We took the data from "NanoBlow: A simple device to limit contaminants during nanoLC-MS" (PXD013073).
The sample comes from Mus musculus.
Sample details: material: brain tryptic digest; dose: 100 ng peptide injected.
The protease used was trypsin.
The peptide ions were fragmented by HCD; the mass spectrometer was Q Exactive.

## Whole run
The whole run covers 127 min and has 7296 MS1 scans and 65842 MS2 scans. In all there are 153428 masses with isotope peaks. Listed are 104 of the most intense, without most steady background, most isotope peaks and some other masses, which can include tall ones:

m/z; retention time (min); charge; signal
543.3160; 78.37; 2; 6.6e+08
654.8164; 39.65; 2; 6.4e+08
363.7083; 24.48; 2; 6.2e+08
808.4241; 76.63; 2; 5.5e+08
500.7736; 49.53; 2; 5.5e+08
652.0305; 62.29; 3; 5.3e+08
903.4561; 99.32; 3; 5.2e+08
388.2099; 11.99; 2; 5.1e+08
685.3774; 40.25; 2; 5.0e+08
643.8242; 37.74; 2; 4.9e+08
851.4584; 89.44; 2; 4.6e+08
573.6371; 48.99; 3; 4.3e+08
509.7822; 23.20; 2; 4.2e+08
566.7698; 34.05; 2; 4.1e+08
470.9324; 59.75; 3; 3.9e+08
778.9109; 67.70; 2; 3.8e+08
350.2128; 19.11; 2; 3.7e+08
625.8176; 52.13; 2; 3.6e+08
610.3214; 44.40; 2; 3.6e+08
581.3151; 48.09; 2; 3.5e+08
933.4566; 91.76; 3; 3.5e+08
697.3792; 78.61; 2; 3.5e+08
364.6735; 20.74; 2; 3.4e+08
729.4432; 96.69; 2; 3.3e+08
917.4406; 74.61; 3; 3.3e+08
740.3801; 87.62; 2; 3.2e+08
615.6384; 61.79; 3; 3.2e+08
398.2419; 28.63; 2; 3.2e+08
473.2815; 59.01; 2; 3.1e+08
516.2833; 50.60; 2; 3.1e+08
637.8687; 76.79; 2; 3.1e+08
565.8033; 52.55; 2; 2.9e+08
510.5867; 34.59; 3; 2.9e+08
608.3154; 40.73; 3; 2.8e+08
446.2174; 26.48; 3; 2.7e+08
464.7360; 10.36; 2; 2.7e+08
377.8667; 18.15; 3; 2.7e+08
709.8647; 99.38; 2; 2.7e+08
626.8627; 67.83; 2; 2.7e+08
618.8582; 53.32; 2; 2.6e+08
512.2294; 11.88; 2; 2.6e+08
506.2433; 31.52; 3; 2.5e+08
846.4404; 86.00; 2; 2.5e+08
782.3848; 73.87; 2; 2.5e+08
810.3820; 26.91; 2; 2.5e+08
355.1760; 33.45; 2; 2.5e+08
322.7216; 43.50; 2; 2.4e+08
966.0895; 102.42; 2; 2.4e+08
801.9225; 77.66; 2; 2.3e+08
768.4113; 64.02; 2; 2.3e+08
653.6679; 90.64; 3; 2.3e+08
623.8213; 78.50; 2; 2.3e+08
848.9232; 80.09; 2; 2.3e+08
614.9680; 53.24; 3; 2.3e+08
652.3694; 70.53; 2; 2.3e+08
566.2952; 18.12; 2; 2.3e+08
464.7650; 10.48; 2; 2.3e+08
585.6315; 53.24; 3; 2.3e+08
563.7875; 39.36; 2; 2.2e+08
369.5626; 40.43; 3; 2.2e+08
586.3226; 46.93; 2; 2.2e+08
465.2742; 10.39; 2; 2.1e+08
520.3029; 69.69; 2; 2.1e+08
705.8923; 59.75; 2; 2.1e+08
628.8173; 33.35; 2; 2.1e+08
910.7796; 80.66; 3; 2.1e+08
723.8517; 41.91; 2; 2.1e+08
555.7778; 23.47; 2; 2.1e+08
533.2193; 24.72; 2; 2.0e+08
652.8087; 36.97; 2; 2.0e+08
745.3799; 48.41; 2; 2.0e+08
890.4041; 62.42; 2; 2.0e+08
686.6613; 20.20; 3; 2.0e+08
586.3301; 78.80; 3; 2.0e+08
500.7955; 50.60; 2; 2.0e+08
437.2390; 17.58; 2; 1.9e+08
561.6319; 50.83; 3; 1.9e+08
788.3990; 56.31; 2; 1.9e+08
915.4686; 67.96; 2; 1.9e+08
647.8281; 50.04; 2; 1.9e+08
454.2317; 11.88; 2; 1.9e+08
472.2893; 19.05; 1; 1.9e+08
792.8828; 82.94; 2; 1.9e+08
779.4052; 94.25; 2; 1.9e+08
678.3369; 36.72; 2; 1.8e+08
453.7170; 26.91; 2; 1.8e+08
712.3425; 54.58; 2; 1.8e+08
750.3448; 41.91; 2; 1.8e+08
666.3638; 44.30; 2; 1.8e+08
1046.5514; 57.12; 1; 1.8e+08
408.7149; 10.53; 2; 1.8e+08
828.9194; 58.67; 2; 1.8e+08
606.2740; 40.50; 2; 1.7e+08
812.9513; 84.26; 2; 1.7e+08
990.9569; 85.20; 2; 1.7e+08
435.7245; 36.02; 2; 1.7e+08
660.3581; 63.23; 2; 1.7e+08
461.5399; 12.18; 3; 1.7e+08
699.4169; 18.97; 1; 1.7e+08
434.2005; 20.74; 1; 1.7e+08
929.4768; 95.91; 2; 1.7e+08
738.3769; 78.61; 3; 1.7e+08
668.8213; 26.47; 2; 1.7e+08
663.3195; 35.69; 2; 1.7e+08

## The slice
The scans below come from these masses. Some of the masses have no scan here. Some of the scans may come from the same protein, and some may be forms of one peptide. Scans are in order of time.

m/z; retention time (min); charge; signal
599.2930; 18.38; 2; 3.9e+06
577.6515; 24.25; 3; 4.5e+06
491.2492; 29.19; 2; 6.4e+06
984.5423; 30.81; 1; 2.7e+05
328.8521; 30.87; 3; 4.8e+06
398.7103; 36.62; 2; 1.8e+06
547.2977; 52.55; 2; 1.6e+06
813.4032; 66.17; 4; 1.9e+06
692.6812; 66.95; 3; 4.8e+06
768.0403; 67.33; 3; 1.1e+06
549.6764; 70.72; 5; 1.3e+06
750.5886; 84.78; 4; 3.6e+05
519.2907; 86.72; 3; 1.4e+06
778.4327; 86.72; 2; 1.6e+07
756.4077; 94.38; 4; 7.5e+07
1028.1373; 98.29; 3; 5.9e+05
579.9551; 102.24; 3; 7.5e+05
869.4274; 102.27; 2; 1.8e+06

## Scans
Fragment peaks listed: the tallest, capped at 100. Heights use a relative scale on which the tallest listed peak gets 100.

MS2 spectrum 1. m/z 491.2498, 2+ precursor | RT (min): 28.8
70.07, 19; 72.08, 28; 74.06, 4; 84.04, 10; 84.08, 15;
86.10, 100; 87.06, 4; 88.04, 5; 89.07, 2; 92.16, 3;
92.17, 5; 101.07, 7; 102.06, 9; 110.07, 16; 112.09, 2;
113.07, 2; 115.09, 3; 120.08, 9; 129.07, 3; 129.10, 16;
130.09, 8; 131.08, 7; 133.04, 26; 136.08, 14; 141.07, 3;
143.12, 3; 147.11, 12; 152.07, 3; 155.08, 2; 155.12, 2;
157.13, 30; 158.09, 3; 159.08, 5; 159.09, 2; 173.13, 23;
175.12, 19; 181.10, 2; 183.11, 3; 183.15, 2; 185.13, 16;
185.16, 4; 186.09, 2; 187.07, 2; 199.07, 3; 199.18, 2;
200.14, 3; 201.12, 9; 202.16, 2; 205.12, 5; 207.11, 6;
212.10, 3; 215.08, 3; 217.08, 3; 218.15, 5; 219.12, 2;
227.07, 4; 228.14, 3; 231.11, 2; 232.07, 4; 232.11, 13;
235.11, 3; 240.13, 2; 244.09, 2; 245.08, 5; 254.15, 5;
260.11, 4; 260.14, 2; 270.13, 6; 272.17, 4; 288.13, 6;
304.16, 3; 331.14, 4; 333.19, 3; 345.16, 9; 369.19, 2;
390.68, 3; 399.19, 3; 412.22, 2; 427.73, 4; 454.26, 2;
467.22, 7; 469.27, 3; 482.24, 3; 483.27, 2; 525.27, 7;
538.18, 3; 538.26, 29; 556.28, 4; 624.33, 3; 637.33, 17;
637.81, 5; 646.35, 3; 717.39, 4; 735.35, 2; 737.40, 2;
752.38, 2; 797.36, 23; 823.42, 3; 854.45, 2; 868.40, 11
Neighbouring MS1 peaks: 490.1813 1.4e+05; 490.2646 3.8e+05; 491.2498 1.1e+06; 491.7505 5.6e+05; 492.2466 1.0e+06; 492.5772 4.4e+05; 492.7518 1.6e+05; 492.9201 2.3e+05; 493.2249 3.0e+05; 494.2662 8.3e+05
Candidate peptides:
1. LAC[Carbamidomethyl]VAYER (firm, 99%)
From: Clathrin heavy chain 1 (Cltc, Q68FD5)
Fragment annotation: 86.10 is L/I immonium, 157.13 is a2, 538.26 is y4, 72.08 is V immonium, 133.04 is C(cam) immonium, 797.36 is y6, 175.12 is y1, 637.33 is y5, 185.13 is b2, 136.08 is Y immonium, 232.11 is int(C[Carbamidomethyl]V-CO), 868.40 is y7, 84.04 is E-H2O immonium, 102.06 is E immonium, 345.16 is b3, 467.22 is y3, 207.11 is int(AY-CO), 260.11 is int(C[Carbamidomethyl]V), 232.07 is int(AC[Carbamidomethyl]), 331.14 is int(AC[Carbamidomethyl]V), 304.16 is y2, 482.24 is precursor-H2O^2+, 399.19 is y6^2+, 158.09 is y1-NH3, 235.11 is int(AY), 112.09 is R-NH3 immonium

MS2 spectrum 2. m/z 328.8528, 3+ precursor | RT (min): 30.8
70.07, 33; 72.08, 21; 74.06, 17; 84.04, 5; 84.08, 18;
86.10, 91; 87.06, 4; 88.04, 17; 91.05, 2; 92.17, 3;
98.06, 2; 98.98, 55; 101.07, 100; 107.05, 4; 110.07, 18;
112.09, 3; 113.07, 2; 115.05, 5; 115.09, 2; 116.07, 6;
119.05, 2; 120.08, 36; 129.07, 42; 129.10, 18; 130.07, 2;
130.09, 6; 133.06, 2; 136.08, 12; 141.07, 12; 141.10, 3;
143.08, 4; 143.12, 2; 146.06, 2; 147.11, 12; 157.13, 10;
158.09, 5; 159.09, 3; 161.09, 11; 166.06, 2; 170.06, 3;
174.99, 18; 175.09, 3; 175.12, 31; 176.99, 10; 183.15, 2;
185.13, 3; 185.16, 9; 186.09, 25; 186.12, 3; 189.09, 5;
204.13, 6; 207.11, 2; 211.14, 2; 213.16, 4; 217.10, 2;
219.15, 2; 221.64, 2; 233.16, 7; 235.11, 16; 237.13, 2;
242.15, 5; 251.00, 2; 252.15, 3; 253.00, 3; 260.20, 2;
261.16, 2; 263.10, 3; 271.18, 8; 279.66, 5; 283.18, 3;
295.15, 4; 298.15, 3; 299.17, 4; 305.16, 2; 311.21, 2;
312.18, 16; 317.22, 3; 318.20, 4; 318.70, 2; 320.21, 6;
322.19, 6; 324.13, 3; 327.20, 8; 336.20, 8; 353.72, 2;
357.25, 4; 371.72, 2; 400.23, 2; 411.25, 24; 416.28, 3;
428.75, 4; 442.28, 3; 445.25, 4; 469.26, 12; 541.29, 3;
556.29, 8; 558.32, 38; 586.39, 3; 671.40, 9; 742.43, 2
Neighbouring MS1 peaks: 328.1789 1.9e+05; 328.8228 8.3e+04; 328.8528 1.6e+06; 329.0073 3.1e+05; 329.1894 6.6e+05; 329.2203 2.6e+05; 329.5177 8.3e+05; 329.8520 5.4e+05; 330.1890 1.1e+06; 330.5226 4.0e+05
Candidate peptides:
1. GAGGALFVHR (firm, 99%)
From: NADH dehydrogenase [ubiquinone] flavoprotein 2, mitochondrial (Ndufv2, Q9D6J6)
Fragment annotation: 101.07 is a2, 86.10 is L/I immonium, 129.07 is b2, 558.32 is y4, 120.08 is F immonium, 175.12 is y1, 186.09 is b3, 411.25 is y3, 72.08 is V immonium, 110.07 is H immonium, 312.18 is y2, 157.13 is int(AL-CO), 671.40 is y5, 336.20 is y5^2+, 556.29 is b7-H2O, 233.16 is int(LF-CO), 115.05 is int(GG), 279.66 is y4^2+, 158.09 is a3, 242.15 is int(GAL), 87.06 is int(GG-CO), 295.15 is y2-NH3, 428.75 is y8^2+, 299.17 is int(GGAL), 112.09 is R-NH3 immonium, 185.13 is int(AL), 541.29 is y4-NH3, 371.72 is y6^2+, 261.16 is int(LF), 400.23 is y7^2+, 742.43 is y6, 237.13 is int(VH)

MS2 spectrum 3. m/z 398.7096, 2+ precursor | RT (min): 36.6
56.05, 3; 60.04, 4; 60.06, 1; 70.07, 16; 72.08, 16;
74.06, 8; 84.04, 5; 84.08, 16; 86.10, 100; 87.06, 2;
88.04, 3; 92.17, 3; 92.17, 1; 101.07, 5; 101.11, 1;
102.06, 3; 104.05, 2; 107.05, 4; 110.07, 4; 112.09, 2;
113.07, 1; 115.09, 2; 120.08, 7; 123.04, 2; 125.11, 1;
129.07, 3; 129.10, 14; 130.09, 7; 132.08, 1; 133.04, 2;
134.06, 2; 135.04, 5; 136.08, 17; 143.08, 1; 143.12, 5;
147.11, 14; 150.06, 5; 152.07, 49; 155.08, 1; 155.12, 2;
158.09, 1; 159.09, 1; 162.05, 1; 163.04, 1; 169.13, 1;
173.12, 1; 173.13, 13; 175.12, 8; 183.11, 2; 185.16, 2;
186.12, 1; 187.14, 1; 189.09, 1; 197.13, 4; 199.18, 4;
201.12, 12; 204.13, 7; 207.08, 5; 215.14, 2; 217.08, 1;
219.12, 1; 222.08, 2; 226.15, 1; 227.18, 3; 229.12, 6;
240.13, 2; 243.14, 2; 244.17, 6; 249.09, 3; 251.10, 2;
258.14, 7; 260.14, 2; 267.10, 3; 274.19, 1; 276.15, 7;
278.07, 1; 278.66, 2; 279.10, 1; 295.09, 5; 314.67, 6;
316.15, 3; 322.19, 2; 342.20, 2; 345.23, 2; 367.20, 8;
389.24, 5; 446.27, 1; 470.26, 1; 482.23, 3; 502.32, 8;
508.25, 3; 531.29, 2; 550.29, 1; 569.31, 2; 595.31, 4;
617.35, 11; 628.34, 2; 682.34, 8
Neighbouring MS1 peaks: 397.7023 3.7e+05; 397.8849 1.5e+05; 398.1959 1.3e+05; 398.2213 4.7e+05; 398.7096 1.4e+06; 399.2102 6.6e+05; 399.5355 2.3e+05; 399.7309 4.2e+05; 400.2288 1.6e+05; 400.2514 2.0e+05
Candidate peptides: none found

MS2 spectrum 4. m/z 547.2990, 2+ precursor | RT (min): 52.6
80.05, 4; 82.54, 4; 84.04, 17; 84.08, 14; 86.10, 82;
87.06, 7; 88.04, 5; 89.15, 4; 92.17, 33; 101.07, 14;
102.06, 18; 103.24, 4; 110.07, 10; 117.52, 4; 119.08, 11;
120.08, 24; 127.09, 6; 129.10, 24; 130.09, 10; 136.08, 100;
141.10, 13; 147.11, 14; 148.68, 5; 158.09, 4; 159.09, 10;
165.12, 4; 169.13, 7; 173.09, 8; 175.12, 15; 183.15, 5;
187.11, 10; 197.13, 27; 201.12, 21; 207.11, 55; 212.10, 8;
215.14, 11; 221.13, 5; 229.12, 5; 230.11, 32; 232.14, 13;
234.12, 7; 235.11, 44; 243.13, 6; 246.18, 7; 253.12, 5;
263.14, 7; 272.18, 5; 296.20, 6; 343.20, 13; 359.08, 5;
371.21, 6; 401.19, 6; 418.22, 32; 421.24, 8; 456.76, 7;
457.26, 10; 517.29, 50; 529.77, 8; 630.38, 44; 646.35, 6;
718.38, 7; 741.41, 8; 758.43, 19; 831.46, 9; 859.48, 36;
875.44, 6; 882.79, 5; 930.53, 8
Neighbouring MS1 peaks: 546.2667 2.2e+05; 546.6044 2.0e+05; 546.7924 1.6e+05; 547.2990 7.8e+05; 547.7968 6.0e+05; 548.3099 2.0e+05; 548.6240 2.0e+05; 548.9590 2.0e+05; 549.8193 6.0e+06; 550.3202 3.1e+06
Candidate peptides:
1. YATQLVWGR (firm, 99%)
From: Serine racemase (Srr, Q9QZX7)
Fragment annotation: 136.08 is Y immonium, 86.10 is L/I immonium, 207.11 is a2, 517.29 is y4, 630.38 is y5, 235.11 is b2, 859.48 is y7, 418.22 is y3, 230.11 is int(TQ), 758.43 is y6, 84.04 is Q-NH3 immonium, 175.12 is y1, 101.07 is Q immonium, 343.20 is int(TQL), 232.14 is y2, 159.09 is W immonium, 741.41 is y6-NH3, 212.10 is int(TQ-H2O), 421.24 is y7-H2O^2+, 173.09 is int(AT), 456.76 is y8-H2O^2+, 401.19 is y3-NH3, 158.09 is y1-NH3

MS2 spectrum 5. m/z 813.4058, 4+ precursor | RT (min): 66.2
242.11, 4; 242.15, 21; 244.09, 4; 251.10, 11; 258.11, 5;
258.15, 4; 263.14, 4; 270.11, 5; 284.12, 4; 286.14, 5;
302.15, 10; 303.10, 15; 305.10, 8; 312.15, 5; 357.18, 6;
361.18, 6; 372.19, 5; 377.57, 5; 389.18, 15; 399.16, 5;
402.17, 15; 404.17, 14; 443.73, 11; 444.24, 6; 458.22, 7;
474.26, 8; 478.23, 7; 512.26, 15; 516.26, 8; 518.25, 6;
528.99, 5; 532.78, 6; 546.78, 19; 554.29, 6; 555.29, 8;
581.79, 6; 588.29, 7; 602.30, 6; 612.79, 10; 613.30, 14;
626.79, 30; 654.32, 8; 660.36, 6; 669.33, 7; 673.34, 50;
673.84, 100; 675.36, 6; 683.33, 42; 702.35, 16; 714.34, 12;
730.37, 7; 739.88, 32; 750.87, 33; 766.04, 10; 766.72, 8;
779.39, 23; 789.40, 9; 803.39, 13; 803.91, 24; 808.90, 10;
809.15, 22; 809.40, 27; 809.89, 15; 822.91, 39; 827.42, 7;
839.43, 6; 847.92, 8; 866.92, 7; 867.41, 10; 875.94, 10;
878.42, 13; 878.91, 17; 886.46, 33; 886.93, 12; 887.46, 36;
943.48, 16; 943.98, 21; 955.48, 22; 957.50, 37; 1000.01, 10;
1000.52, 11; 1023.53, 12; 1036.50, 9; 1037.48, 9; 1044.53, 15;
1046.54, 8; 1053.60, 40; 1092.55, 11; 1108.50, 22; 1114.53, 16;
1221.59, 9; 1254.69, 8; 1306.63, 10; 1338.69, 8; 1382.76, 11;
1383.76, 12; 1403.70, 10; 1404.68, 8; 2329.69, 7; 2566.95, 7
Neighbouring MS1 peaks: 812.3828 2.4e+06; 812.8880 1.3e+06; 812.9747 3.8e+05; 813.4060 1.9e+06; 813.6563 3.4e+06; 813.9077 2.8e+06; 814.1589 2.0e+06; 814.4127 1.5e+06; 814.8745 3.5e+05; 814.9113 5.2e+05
Candidate peptides:
1. RGEIEELQHC[Carbamidomethyl]LLQSGPPPADHPEAAETLR (firm, 99%)
From: CAP-Gly domain-containing linker protein 2 (Clip2, Q9Z0H8)
Fragment annotation: 683.33 is b11^2+, 822.91 is y16^2+, 887.46 is y8 13C, 886.46 is y8, 750.87 is y14^2+, 739.88 is b12^2+, 626.79 is b10^2+, 809.40 is b7-H2O, 803.91 is b13^2+, 779.39 is y15^2+, 809.15 is precursor-NH3^4+, 955.48 is b8, 242.15 is int(LQ), 943.98 is y18^2+ 13C, 546.78 is b9^2+, 878.91 is y17-NH3^2+ 13C, 702.35 is y13^2+, 1114.53 is b20^2+, 943.48 is y18^2+, 512.26 is y9^2+, 878.42 is y17-NH3^2+, 714.34 is b6, 886.93 is y17^2+, 1023.53 is y9, 1092.55 is b9, 443.73 is y8^2+, 867.41 is b15-NH3^2+, 808.90 is precursor-H2O^4+, 1000.01 is y19^2+, 1403.70 is y13, 875.94 is b15^2+, 1306.63 is y12, 766.04 is y21^3+, 789.40 is y7, 478.23 is int(PPPAD), 827.42 is b7, 866.92 is b15-H2O^2+, 660.36 is y6, 284.12 is int(PAD), 242.11 is int(SGP)

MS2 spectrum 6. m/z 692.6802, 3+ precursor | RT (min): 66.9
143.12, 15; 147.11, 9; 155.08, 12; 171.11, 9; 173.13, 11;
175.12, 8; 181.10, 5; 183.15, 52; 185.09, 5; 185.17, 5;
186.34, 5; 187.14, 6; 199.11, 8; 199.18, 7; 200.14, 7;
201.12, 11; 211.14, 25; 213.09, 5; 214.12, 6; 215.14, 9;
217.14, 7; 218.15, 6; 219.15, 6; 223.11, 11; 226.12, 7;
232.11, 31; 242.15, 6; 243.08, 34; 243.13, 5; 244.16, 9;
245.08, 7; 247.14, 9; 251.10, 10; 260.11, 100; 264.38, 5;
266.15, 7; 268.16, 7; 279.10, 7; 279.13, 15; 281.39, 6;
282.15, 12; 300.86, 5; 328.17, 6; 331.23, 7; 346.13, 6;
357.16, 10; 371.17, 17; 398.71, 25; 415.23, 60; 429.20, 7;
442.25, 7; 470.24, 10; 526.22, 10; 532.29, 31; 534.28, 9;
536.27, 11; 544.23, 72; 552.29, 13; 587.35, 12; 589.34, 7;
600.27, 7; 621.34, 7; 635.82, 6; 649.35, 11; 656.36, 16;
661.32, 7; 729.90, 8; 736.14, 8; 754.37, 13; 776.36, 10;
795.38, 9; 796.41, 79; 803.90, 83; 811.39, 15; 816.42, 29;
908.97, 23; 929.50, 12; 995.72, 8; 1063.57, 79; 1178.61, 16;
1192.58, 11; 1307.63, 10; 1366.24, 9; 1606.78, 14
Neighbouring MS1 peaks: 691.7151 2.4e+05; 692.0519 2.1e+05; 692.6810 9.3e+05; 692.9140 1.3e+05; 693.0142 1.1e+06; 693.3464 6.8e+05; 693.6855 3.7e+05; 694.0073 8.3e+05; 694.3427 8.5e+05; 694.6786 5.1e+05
Candidate peptides:
1. VC[Carbamidomethyl]PLPTTEDPGLPFHPNGK (firm, 99%)
From: LanC-like protein 2 (Lancl2, Q9JJK2)
Fragment annotation: 260.11 is b2, 803.90 is y15^2+, 1063.57 is y10, 796.41 is y7, 544.23 is int(PTTED), 415.23 is y4, 183.15 is int(PL-CO), 532.29 is y10^2+, 232.11 is a2, 398.71 is y7^2+, 211.14 is int(PL), 908.97 is y17^2+, 371.17 is int(C[Carbamidomethyl]PL), 1178.61 is y11, 143.12 is int(GL-CO), 1606.78 is y15, 552.29 is y5, 155.08 is int(PG), 649.35 is int(PGLPFH), 1307.63 is y12, 470.24 is b4, 357.16 is b3, 147.11 is y1, 795.38 is y15-NH3^2+, 171.11 is int(GL), 199.11 is int(PT), 268.16 is int(PGL), 245.08 is int(ED), 429.20 is int(PTTE), 442.25 is a4, 346.13 is int(TED), 213.09 is int(DP), 181.10 is int(PT-H2O), 185.09 is int(DP-CO)

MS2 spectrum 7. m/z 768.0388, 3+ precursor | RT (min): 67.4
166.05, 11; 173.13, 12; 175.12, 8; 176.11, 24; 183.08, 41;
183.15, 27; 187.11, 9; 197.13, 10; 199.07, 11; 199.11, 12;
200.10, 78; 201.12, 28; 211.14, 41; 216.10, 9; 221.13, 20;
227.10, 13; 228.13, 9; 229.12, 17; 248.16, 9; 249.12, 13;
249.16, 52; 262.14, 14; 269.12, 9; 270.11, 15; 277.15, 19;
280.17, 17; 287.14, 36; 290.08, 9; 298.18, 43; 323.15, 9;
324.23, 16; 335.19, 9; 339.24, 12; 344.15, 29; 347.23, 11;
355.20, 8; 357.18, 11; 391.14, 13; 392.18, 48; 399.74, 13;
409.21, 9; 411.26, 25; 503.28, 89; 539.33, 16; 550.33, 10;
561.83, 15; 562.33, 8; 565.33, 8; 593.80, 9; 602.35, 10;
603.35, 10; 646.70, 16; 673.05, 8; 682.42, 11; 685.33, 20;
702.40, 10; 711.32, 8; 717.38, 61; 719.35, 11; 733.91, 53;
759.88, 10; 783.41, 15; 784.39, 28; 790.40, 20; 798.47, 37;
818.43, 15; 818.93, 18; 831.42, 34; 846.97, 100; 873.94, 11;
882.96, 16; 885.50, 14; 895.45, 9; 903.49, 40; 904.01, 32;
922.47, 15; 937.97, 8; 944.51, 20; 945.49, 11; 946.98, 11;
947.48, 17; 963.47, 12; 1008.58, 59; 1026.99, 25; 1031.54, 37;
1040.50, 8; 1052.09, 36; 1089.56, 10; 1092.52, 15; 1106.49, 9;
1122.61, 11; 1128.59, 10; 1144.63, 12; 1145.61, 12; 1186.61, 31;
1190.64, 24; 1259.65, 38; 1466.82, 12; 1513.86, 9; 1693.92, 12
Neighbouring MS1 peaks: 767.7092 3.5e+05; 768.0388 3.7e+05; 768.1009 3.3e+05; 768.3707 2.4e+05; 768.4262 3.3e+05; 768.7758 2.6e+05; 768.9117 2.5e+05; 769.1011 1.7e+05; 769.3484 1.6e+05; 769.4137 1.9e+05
Candidate peptides:
1. FTC[Carbamidomethyl]EQALQ[Deamidated]HPWIAGDTALDK (tentative, 40%)
2. FTC[Carbamidomethyl]EQALQHPWIAGDTALDK as its M+1 isotope (speculative, 30%)
3. FTC[Carbamidomethyl]EQ[Deamidated]ALQHPWIAGDTALDK (speculative, 15%)
From: Calcium/calmodulin-dependent protein kinase type 1 (Camk1, Q91YS8)
Fragment annotation for the first candidate: 903.49 is y9, 1186.61 is y11, 685.33 is y18^3+, 790.40 is y8, 221.13 is a2, 818.93 is y15^2+, 947.48 is y17^2+, 882.96 is y16^2+, 783.41 is y14^2+, 262.14 is y2, 249.12 is b2, 391.14 is b3-H2O, 719.35 is y7, 873.94 is y16-H2O^2+, 1089.56 is y10, 593.80 is y11^2+

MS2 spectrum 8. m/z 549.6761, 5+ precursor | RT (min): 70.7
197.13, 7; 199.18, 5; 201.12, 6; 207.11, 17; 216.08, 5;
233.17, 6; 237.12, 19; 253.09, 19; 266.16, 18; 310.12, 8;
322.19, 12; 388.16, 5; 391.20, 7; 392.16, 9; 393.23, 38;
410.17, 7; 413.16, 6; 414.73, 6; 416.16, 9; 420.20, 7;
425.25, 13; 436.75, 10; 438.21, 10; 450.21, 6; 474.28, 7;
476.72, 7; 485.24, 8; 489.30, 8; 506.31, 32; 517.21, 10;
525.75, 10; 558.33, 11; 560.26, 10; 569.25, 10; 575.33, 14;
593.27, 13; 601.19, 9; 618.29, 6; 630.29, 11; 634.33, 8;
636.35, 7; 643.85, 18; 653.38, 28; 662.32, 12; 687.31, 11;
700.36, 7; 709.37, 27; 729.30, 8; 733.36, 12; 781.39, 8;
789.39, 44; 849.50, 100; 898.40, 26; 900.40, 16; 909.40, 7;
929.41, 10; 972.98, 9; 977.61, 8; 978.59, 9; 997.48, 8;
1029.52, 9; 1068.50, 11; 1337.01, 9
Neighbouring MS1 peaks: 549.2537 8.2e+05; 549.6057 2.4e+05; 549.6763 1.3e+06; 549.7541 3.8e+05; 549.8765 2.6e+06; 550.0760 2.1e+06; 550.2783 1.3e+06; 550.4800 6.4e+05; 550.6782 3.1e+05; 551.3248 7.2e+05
Candidate peptides:
1. VATYDHIGPNVC[Carbamidomethyl]MGDHKPVFLAFR (firm, 99%)
From: Inositol polyphosphate-5-phosphatase A (Inpp5a, Q7TNC9)
Fragment annotation: 849.50 is y7, 789.39 is y13^2+, 393.23 is y3, 506.31 is y4, 653.38 is y5, 709.37 is y12^2+, 253.09 is int(DH), 643.85 is y11^2+, 266.16 is int(HK), 425.25 is y7^2+, 322.19 is y2, 687.31 is b6, 1068.50 is b10, 525.75 is b10-H2O^2+, 438.21 is int(GDHK), 1029.52 is y18^2+, 416.16 is int(YDH), 972.98 is y17^2+, 977.61 is y8, 310.12 is int(GDH), 489.30 is y8^2+, 420.20 is b8-H2O^2+, 700.36 is y12-H2O^2+, 636.35 is y5-NH3, 197.13 is int(PV)

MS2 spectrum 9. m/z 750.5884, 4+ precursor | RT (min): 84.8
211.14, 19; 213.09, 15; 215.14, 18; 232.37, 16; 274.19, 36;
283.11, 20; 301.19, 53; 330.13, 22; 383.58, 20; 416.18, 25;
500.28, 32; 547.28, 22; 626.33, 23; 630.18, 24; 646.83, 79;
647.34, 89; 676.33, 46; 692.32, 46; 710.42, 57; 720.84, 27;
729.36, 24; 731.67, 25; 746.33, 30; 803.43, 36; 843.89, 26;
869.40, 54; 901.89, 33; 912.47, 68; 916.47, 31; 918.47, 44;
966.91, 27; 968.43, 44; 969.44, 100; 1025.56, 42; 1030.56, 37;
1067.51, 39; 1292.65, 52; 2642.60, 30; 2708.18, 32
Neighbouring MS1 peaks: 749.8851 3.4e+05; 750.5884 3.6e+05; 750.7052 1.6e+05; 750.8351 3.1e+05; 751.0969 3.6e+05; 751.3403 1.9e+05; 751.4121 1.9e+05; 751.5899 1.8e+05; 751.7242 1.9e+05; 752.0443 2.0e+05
Candidate peptides:
1. DGKDYIFEVMDC[Carbamidomethyl]SM[Oxidation]PLIGEHQVEDR (fair, 80%)
2. DGKDYIFEVM[Oxidation]DC[Carbamidomethyl]SMPLIGEHQVEDR (speculative, 10%)
Localization is not certain.
From: Synapsin-2 (Syn2, Q64332)
Fragment annotation for the first candidate: 969.44 is y8, 647.34 is y11^2+ 13C, 646.83 is y11^2+, 1292.65 is y11, 692.32 is b6, 968.43 is b8, 1067.51 is b9, 746.33 is precursor-NH3^4+, 966.91 is y16^2+, 843.89 is y14^2+, 416.18 is b4

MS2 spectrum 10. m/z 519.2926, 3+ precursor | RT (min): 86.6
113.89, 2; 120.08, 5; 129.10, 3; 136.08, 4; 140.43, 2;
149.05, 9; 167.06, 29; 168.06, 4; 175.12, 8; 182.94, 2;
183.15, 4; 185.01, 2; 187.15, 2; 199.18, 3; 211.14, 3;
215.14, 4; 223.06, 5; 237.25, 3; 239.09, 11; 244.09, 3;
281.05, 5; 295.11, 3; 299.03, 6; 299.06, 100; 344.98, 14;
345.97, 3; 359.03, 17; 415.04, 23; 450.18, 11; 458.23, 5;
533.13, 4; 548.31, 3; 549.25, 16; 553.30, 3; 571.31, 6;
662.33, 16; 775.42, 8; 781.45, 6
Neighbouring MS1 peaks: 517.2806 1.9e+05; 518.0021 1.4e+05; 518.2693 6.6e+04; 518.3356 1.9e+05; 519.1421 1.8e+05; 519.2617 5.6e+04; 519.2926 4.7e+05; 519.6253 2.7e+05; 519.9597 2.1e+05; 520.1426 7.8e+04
Candidate peptides:
1. LTDQLPLIIVC[Carbamidomethyl]DR (firm, 99%)
From: Clathrin heavy chain 1 (Cltc, Q68FD5)
Fragment annotation: 662.33 is y5, 549.25 is y4, 450.18 is y3, 775.42 is y6, 175.12 is y1, 781.45 is b7, 571.31 is b5, 458.23 is b4, 215.14 is b2, 553.30 is b5-H2O, 187.15 is a2

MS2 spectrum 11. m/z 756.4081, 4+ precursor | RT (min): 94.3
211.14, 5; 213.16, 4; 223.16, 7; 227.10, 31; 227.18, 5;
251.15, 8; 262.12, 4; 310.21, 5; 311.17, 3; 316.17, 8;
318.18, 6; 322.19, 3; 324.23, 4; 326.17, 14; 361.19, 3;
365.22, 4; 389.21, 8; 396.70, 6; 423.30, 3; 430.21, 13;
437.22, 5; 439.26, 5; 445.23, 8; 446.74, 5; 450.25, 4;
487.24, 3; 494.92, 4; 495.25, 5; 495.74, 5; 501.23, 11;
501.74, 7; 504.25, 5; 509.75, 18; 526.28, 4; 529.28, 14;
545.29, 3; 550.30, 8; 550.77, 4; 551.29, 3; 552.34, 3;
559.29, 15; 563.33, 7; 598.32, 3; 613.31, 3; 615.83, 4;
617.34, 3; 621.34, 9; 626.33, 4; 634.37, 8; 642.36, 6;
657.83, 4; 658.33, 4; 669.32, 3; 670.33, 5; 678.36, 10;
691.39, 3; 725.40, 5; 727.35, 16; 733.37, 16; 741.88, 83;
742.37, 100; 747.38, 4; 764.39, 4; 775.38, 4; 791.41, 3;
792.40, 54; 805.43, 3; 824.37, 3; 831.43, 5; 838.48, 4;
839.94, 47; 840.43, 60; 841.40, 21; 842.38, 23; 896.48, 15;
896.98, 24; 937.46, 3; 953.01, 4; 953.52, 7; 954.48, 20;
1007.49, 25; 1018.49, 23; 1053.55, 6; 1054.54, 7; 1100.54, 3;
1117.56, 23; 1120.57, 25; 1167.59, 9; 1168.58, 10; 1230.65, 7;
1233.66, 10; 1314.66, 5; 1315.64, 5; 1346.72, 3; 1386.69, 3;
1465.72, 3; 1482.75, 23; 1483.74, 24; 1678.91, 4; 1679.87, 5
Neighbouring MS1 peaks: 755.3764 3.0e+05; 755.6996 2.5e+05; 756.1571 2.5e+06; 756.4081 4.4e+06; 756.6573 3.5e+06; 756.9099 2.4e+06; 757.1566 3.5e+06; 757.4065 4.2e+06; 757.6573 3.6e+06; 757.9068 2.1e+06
Candidate peptides:
1. HIADLAGNPEVILPVPAFNVINGGSHAGNK as its M+1 isotope (fair, 80%)
2. HIADLAGNPEVILPVPAFN[Deamidated]VINGGSHAGNK (speculative, 5%)
A deamidated peptide is hard to tell from a heavier isotope of the unmodified one.
From: Alpha-enolase (Eno1, P17182)
Fragment annotation for the first candidate: 742.37 is y15^2+ 13C, 741.88 is y15^2+, 840.43 is y17^2+ 13C, 792.40 is b8, 839.94 is y17^2+, 227.10 is int(PE), 1483.74 is y15 13C, 896.98 is y18^2+ 13C, 1018.49 is b10, 1482.75 is y15, 1117.56 is b11, 841.40 is y9, 954.48 is y10, 509.75 is b10^2+, 727.35 is y8, 733.37 is y15-NH3^2+, 559.29 is b11^2+, 896.48 is y18^2+, 326.17 is int(PEV), 529.28 is int(PAFNV), 430.21 is int(PAFN), 678.36 is b7, 1167.59 is y12, 621.34 is b6, 445.23 is b9^2+, 550.30 is b5, 251.15 is b2, 316.17 is int(PAF), 389.21 is y4, 223.16 is a2, 953.52 is y19^2+ 13C, 1230.65 is b12, 642.36 is int(PAFNVI), 318.18 is y3, 1053.55 is y11, 396.70 is b8^2+, 670.33 is y7, 439.26 is int(PEVI), 1314.66 is y13, 831.43 is y17-NH3^2+, 437.22 is b4, 211.14 is int(LP), 227.18 is int(IL), 310.21 is int(LPV), 658.33 is y13^2+ 13C, 657.83 is y13^2+, 213.16 is int(VI), 262.12 is int(FN), 324.23 is int(ILP), 526.28 is y5, 550.77 is b11-NH3^2+, 953.01 is y19^2+, 626.33 is int(PVPAFN), 365.22 is int(PVPA), 494.92 is y15^3+, 615.83 is b12^2+, 1465.72 is y15-NH3, 791.41 is y16^2+, 311.17 is b6^2+, 322.19 is b3, 613.31 is y6, 937.46 is y10-NH3, 824.37 is y9-NH3, 361.19 is int(FNV), 1100.54 is b11-NH3, 423.30 is int(VILP)

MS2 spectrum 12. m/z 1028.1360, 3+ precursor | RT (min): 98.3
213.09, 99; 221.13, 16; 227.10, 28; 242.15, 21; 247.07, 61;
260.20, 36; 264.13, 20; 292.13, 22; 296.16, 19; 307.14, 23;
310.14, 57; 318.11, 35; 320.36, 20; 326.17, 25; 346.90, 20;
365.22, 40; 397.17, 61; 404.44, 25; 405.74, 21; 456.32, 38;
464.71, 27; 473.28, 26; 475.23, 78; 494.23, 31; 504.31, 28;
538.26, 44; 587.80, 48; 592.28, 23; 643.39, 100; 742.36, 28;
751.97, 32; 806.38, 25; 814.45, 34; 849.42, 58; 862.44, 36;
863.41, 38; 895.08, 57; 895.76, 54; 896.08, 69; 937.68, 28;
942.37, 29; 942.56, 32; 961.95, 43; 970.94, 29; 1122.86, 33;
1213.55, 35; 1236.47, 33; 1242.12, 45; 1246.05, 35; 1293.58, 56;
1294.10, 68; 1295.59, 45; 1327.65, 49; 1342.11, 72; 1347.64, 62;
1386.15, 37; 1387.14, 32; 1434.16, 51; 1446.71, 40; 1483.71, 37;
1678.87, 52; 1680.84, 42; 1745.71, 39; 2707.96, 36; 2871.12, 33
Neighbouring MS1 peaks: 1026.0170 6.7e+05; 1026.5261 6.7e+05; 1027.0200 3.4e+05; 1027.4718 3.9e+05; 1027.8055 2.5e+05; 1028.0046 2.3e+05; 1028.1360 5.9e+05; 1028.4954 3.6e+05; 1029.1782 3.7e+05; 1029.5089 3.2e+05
Candidate peptides:
1. GNNNNVMSNYEAYKPSTGAM[Oxidation]GDRLTAM[Dioxidation]K (speculative, 35%)
From: ATP-dependent RNA helicase DDX42 (Ddx42, Q810A7), if the peptide is right
Fragment annotation: 1342.11 is y24^2+, 849.42 is y7-NH3, 310.14 is y2, 1483.71 is y14, 1387.14 is b26^2+, 806.38 is y15^2+, 292.13 is y2-H2O

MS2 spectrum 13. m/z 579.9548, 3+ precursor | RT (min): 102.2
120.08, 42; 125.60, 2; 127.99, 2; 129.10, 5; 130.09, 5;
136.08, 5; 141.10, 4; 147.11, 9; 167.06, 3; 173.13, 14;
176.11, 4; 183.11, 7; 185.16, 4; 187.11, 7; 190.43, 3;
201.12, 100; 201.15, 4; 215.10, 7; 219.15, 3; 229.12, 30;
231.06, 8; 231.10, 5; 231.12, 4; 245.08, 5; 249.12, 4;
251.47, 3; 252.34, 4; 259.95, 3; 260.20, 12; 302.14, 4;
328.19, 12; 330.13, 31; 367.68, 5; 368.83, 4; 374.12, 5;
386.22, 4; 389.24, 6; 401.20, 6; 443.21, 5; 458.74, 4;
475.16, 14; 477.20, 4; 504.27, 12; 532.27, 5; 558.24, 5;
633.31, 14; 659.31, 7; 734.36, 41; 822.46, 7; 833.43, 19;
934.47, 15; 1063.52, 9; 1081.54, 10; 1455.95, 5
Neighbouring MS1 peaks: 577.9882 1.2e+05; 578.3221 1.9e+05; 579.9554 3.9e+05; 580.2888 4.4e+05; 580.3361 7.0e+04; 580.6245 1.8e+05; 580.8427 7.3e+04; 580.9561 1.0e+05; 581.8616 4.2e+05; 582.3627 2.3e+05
Candidate peptides:
1. DLVDDVFTVTEDEIK (firm, 99%)
From: Serine racemase (Srr, Q9QZX7)
Fragment annotation: 201.12 is a2, 120.08 is F immonium, 734.36 is y6, 330.13 is int(VDD), 229.12 is b2, 833.43 is y7, 934.47 is y8, 475.16 is int(TEDE), 633.31 is y5, 328.19 is b3, 260.20 is y2, 504.27 is y4, 1081.54 is y9, 1063.52 is y9-H2O, 147.11 is y1, 231.06 is int(DD), 215.10 is int(VD), 187.11 is int(VD-CO), 389.24 is y3, 443.21 is b4, 367.68 is y6^2+, 129.10 is y1-H2O, 558.24 is b5, 231.10 is int(TE), 532.27 is y9-H2O^2+, 245.08 is int(ED), 130.09 is y1-NH3, 477.20 is int(DDVF), 249.12 is int(FT), 458.74 is y8-H2O^2+

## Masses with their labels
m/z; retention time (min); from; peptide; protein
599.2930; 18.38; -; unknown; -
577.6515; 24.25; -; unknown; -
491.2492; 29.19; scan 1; LAC[Carbamidomethyl]VAYER; Cltc
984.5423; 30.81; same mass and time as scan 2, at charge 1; GAGGALFVHR; Ndufv2
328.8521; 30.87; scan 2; GAGGALFVHR; Ndufv2
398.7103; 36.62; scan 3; unknown; -
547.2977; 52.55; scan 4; YATQLVWGR; Srr
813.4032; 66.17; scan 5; RGEIEELQHC[Carbamidomethyl]LLQSGPPPADHPEAAETLR; Clip2
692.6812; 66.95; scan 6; VC[Carbamidomethyl]PLPTTEDPGLPFHPNGK; Lancl2
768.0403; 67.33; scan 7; FTC[Carbamidomethyl]EQALQ[Deamidated]HPWIAGDTALDK (modification uncertain); Camk1
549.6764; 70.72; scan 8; VATYDHIGPNVC[Carbamidomethyl]MGDHKPVFLAFR; Inpp5a
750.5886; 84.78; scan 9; DGKDYIFEVMDC[Carbamidomethyl]SM[Oxidation]PLIGEHQVEDR (site uncertain); Syn2
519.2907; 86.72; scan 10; LTDQLPLIIVC[Carbamidomethyl]DR; Cltc
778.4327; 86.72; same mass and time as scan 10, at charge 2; LTDQLPLIIVC[Carbamidomethyl]DR; Cltc
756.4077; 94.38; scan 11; HIADLAGNPEVILPVPAFNVINGGSHAGNK as its M+1 isotope (uncertain); Eno1
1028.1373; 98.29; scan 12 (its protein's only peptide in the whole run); GNNNNVMSNYEAYKPSTGAM[Oxidation]GDRLTAM[Dioxidation]K (only a guess); Ddx42, if the peptide is right (rests on one peptide)
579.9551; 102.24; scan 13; DLVDDVFTVTEDEIK; Srr
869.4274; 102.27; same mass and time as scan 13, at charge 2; DLVDDVFTVTEDEIK; Srr

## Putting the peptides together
- Scans 1 and 10: 2 peptides of Clathrin heavy chain 1 (Cltc, Q68FD5). These scans cover residues 768-780 and 916-923 of its 1675 residues.
- Scans 4 and 13: 2 peptides of Serine racemase (Srr, Q9QZX7). These scans cover residues 254-277 of its 339 residues.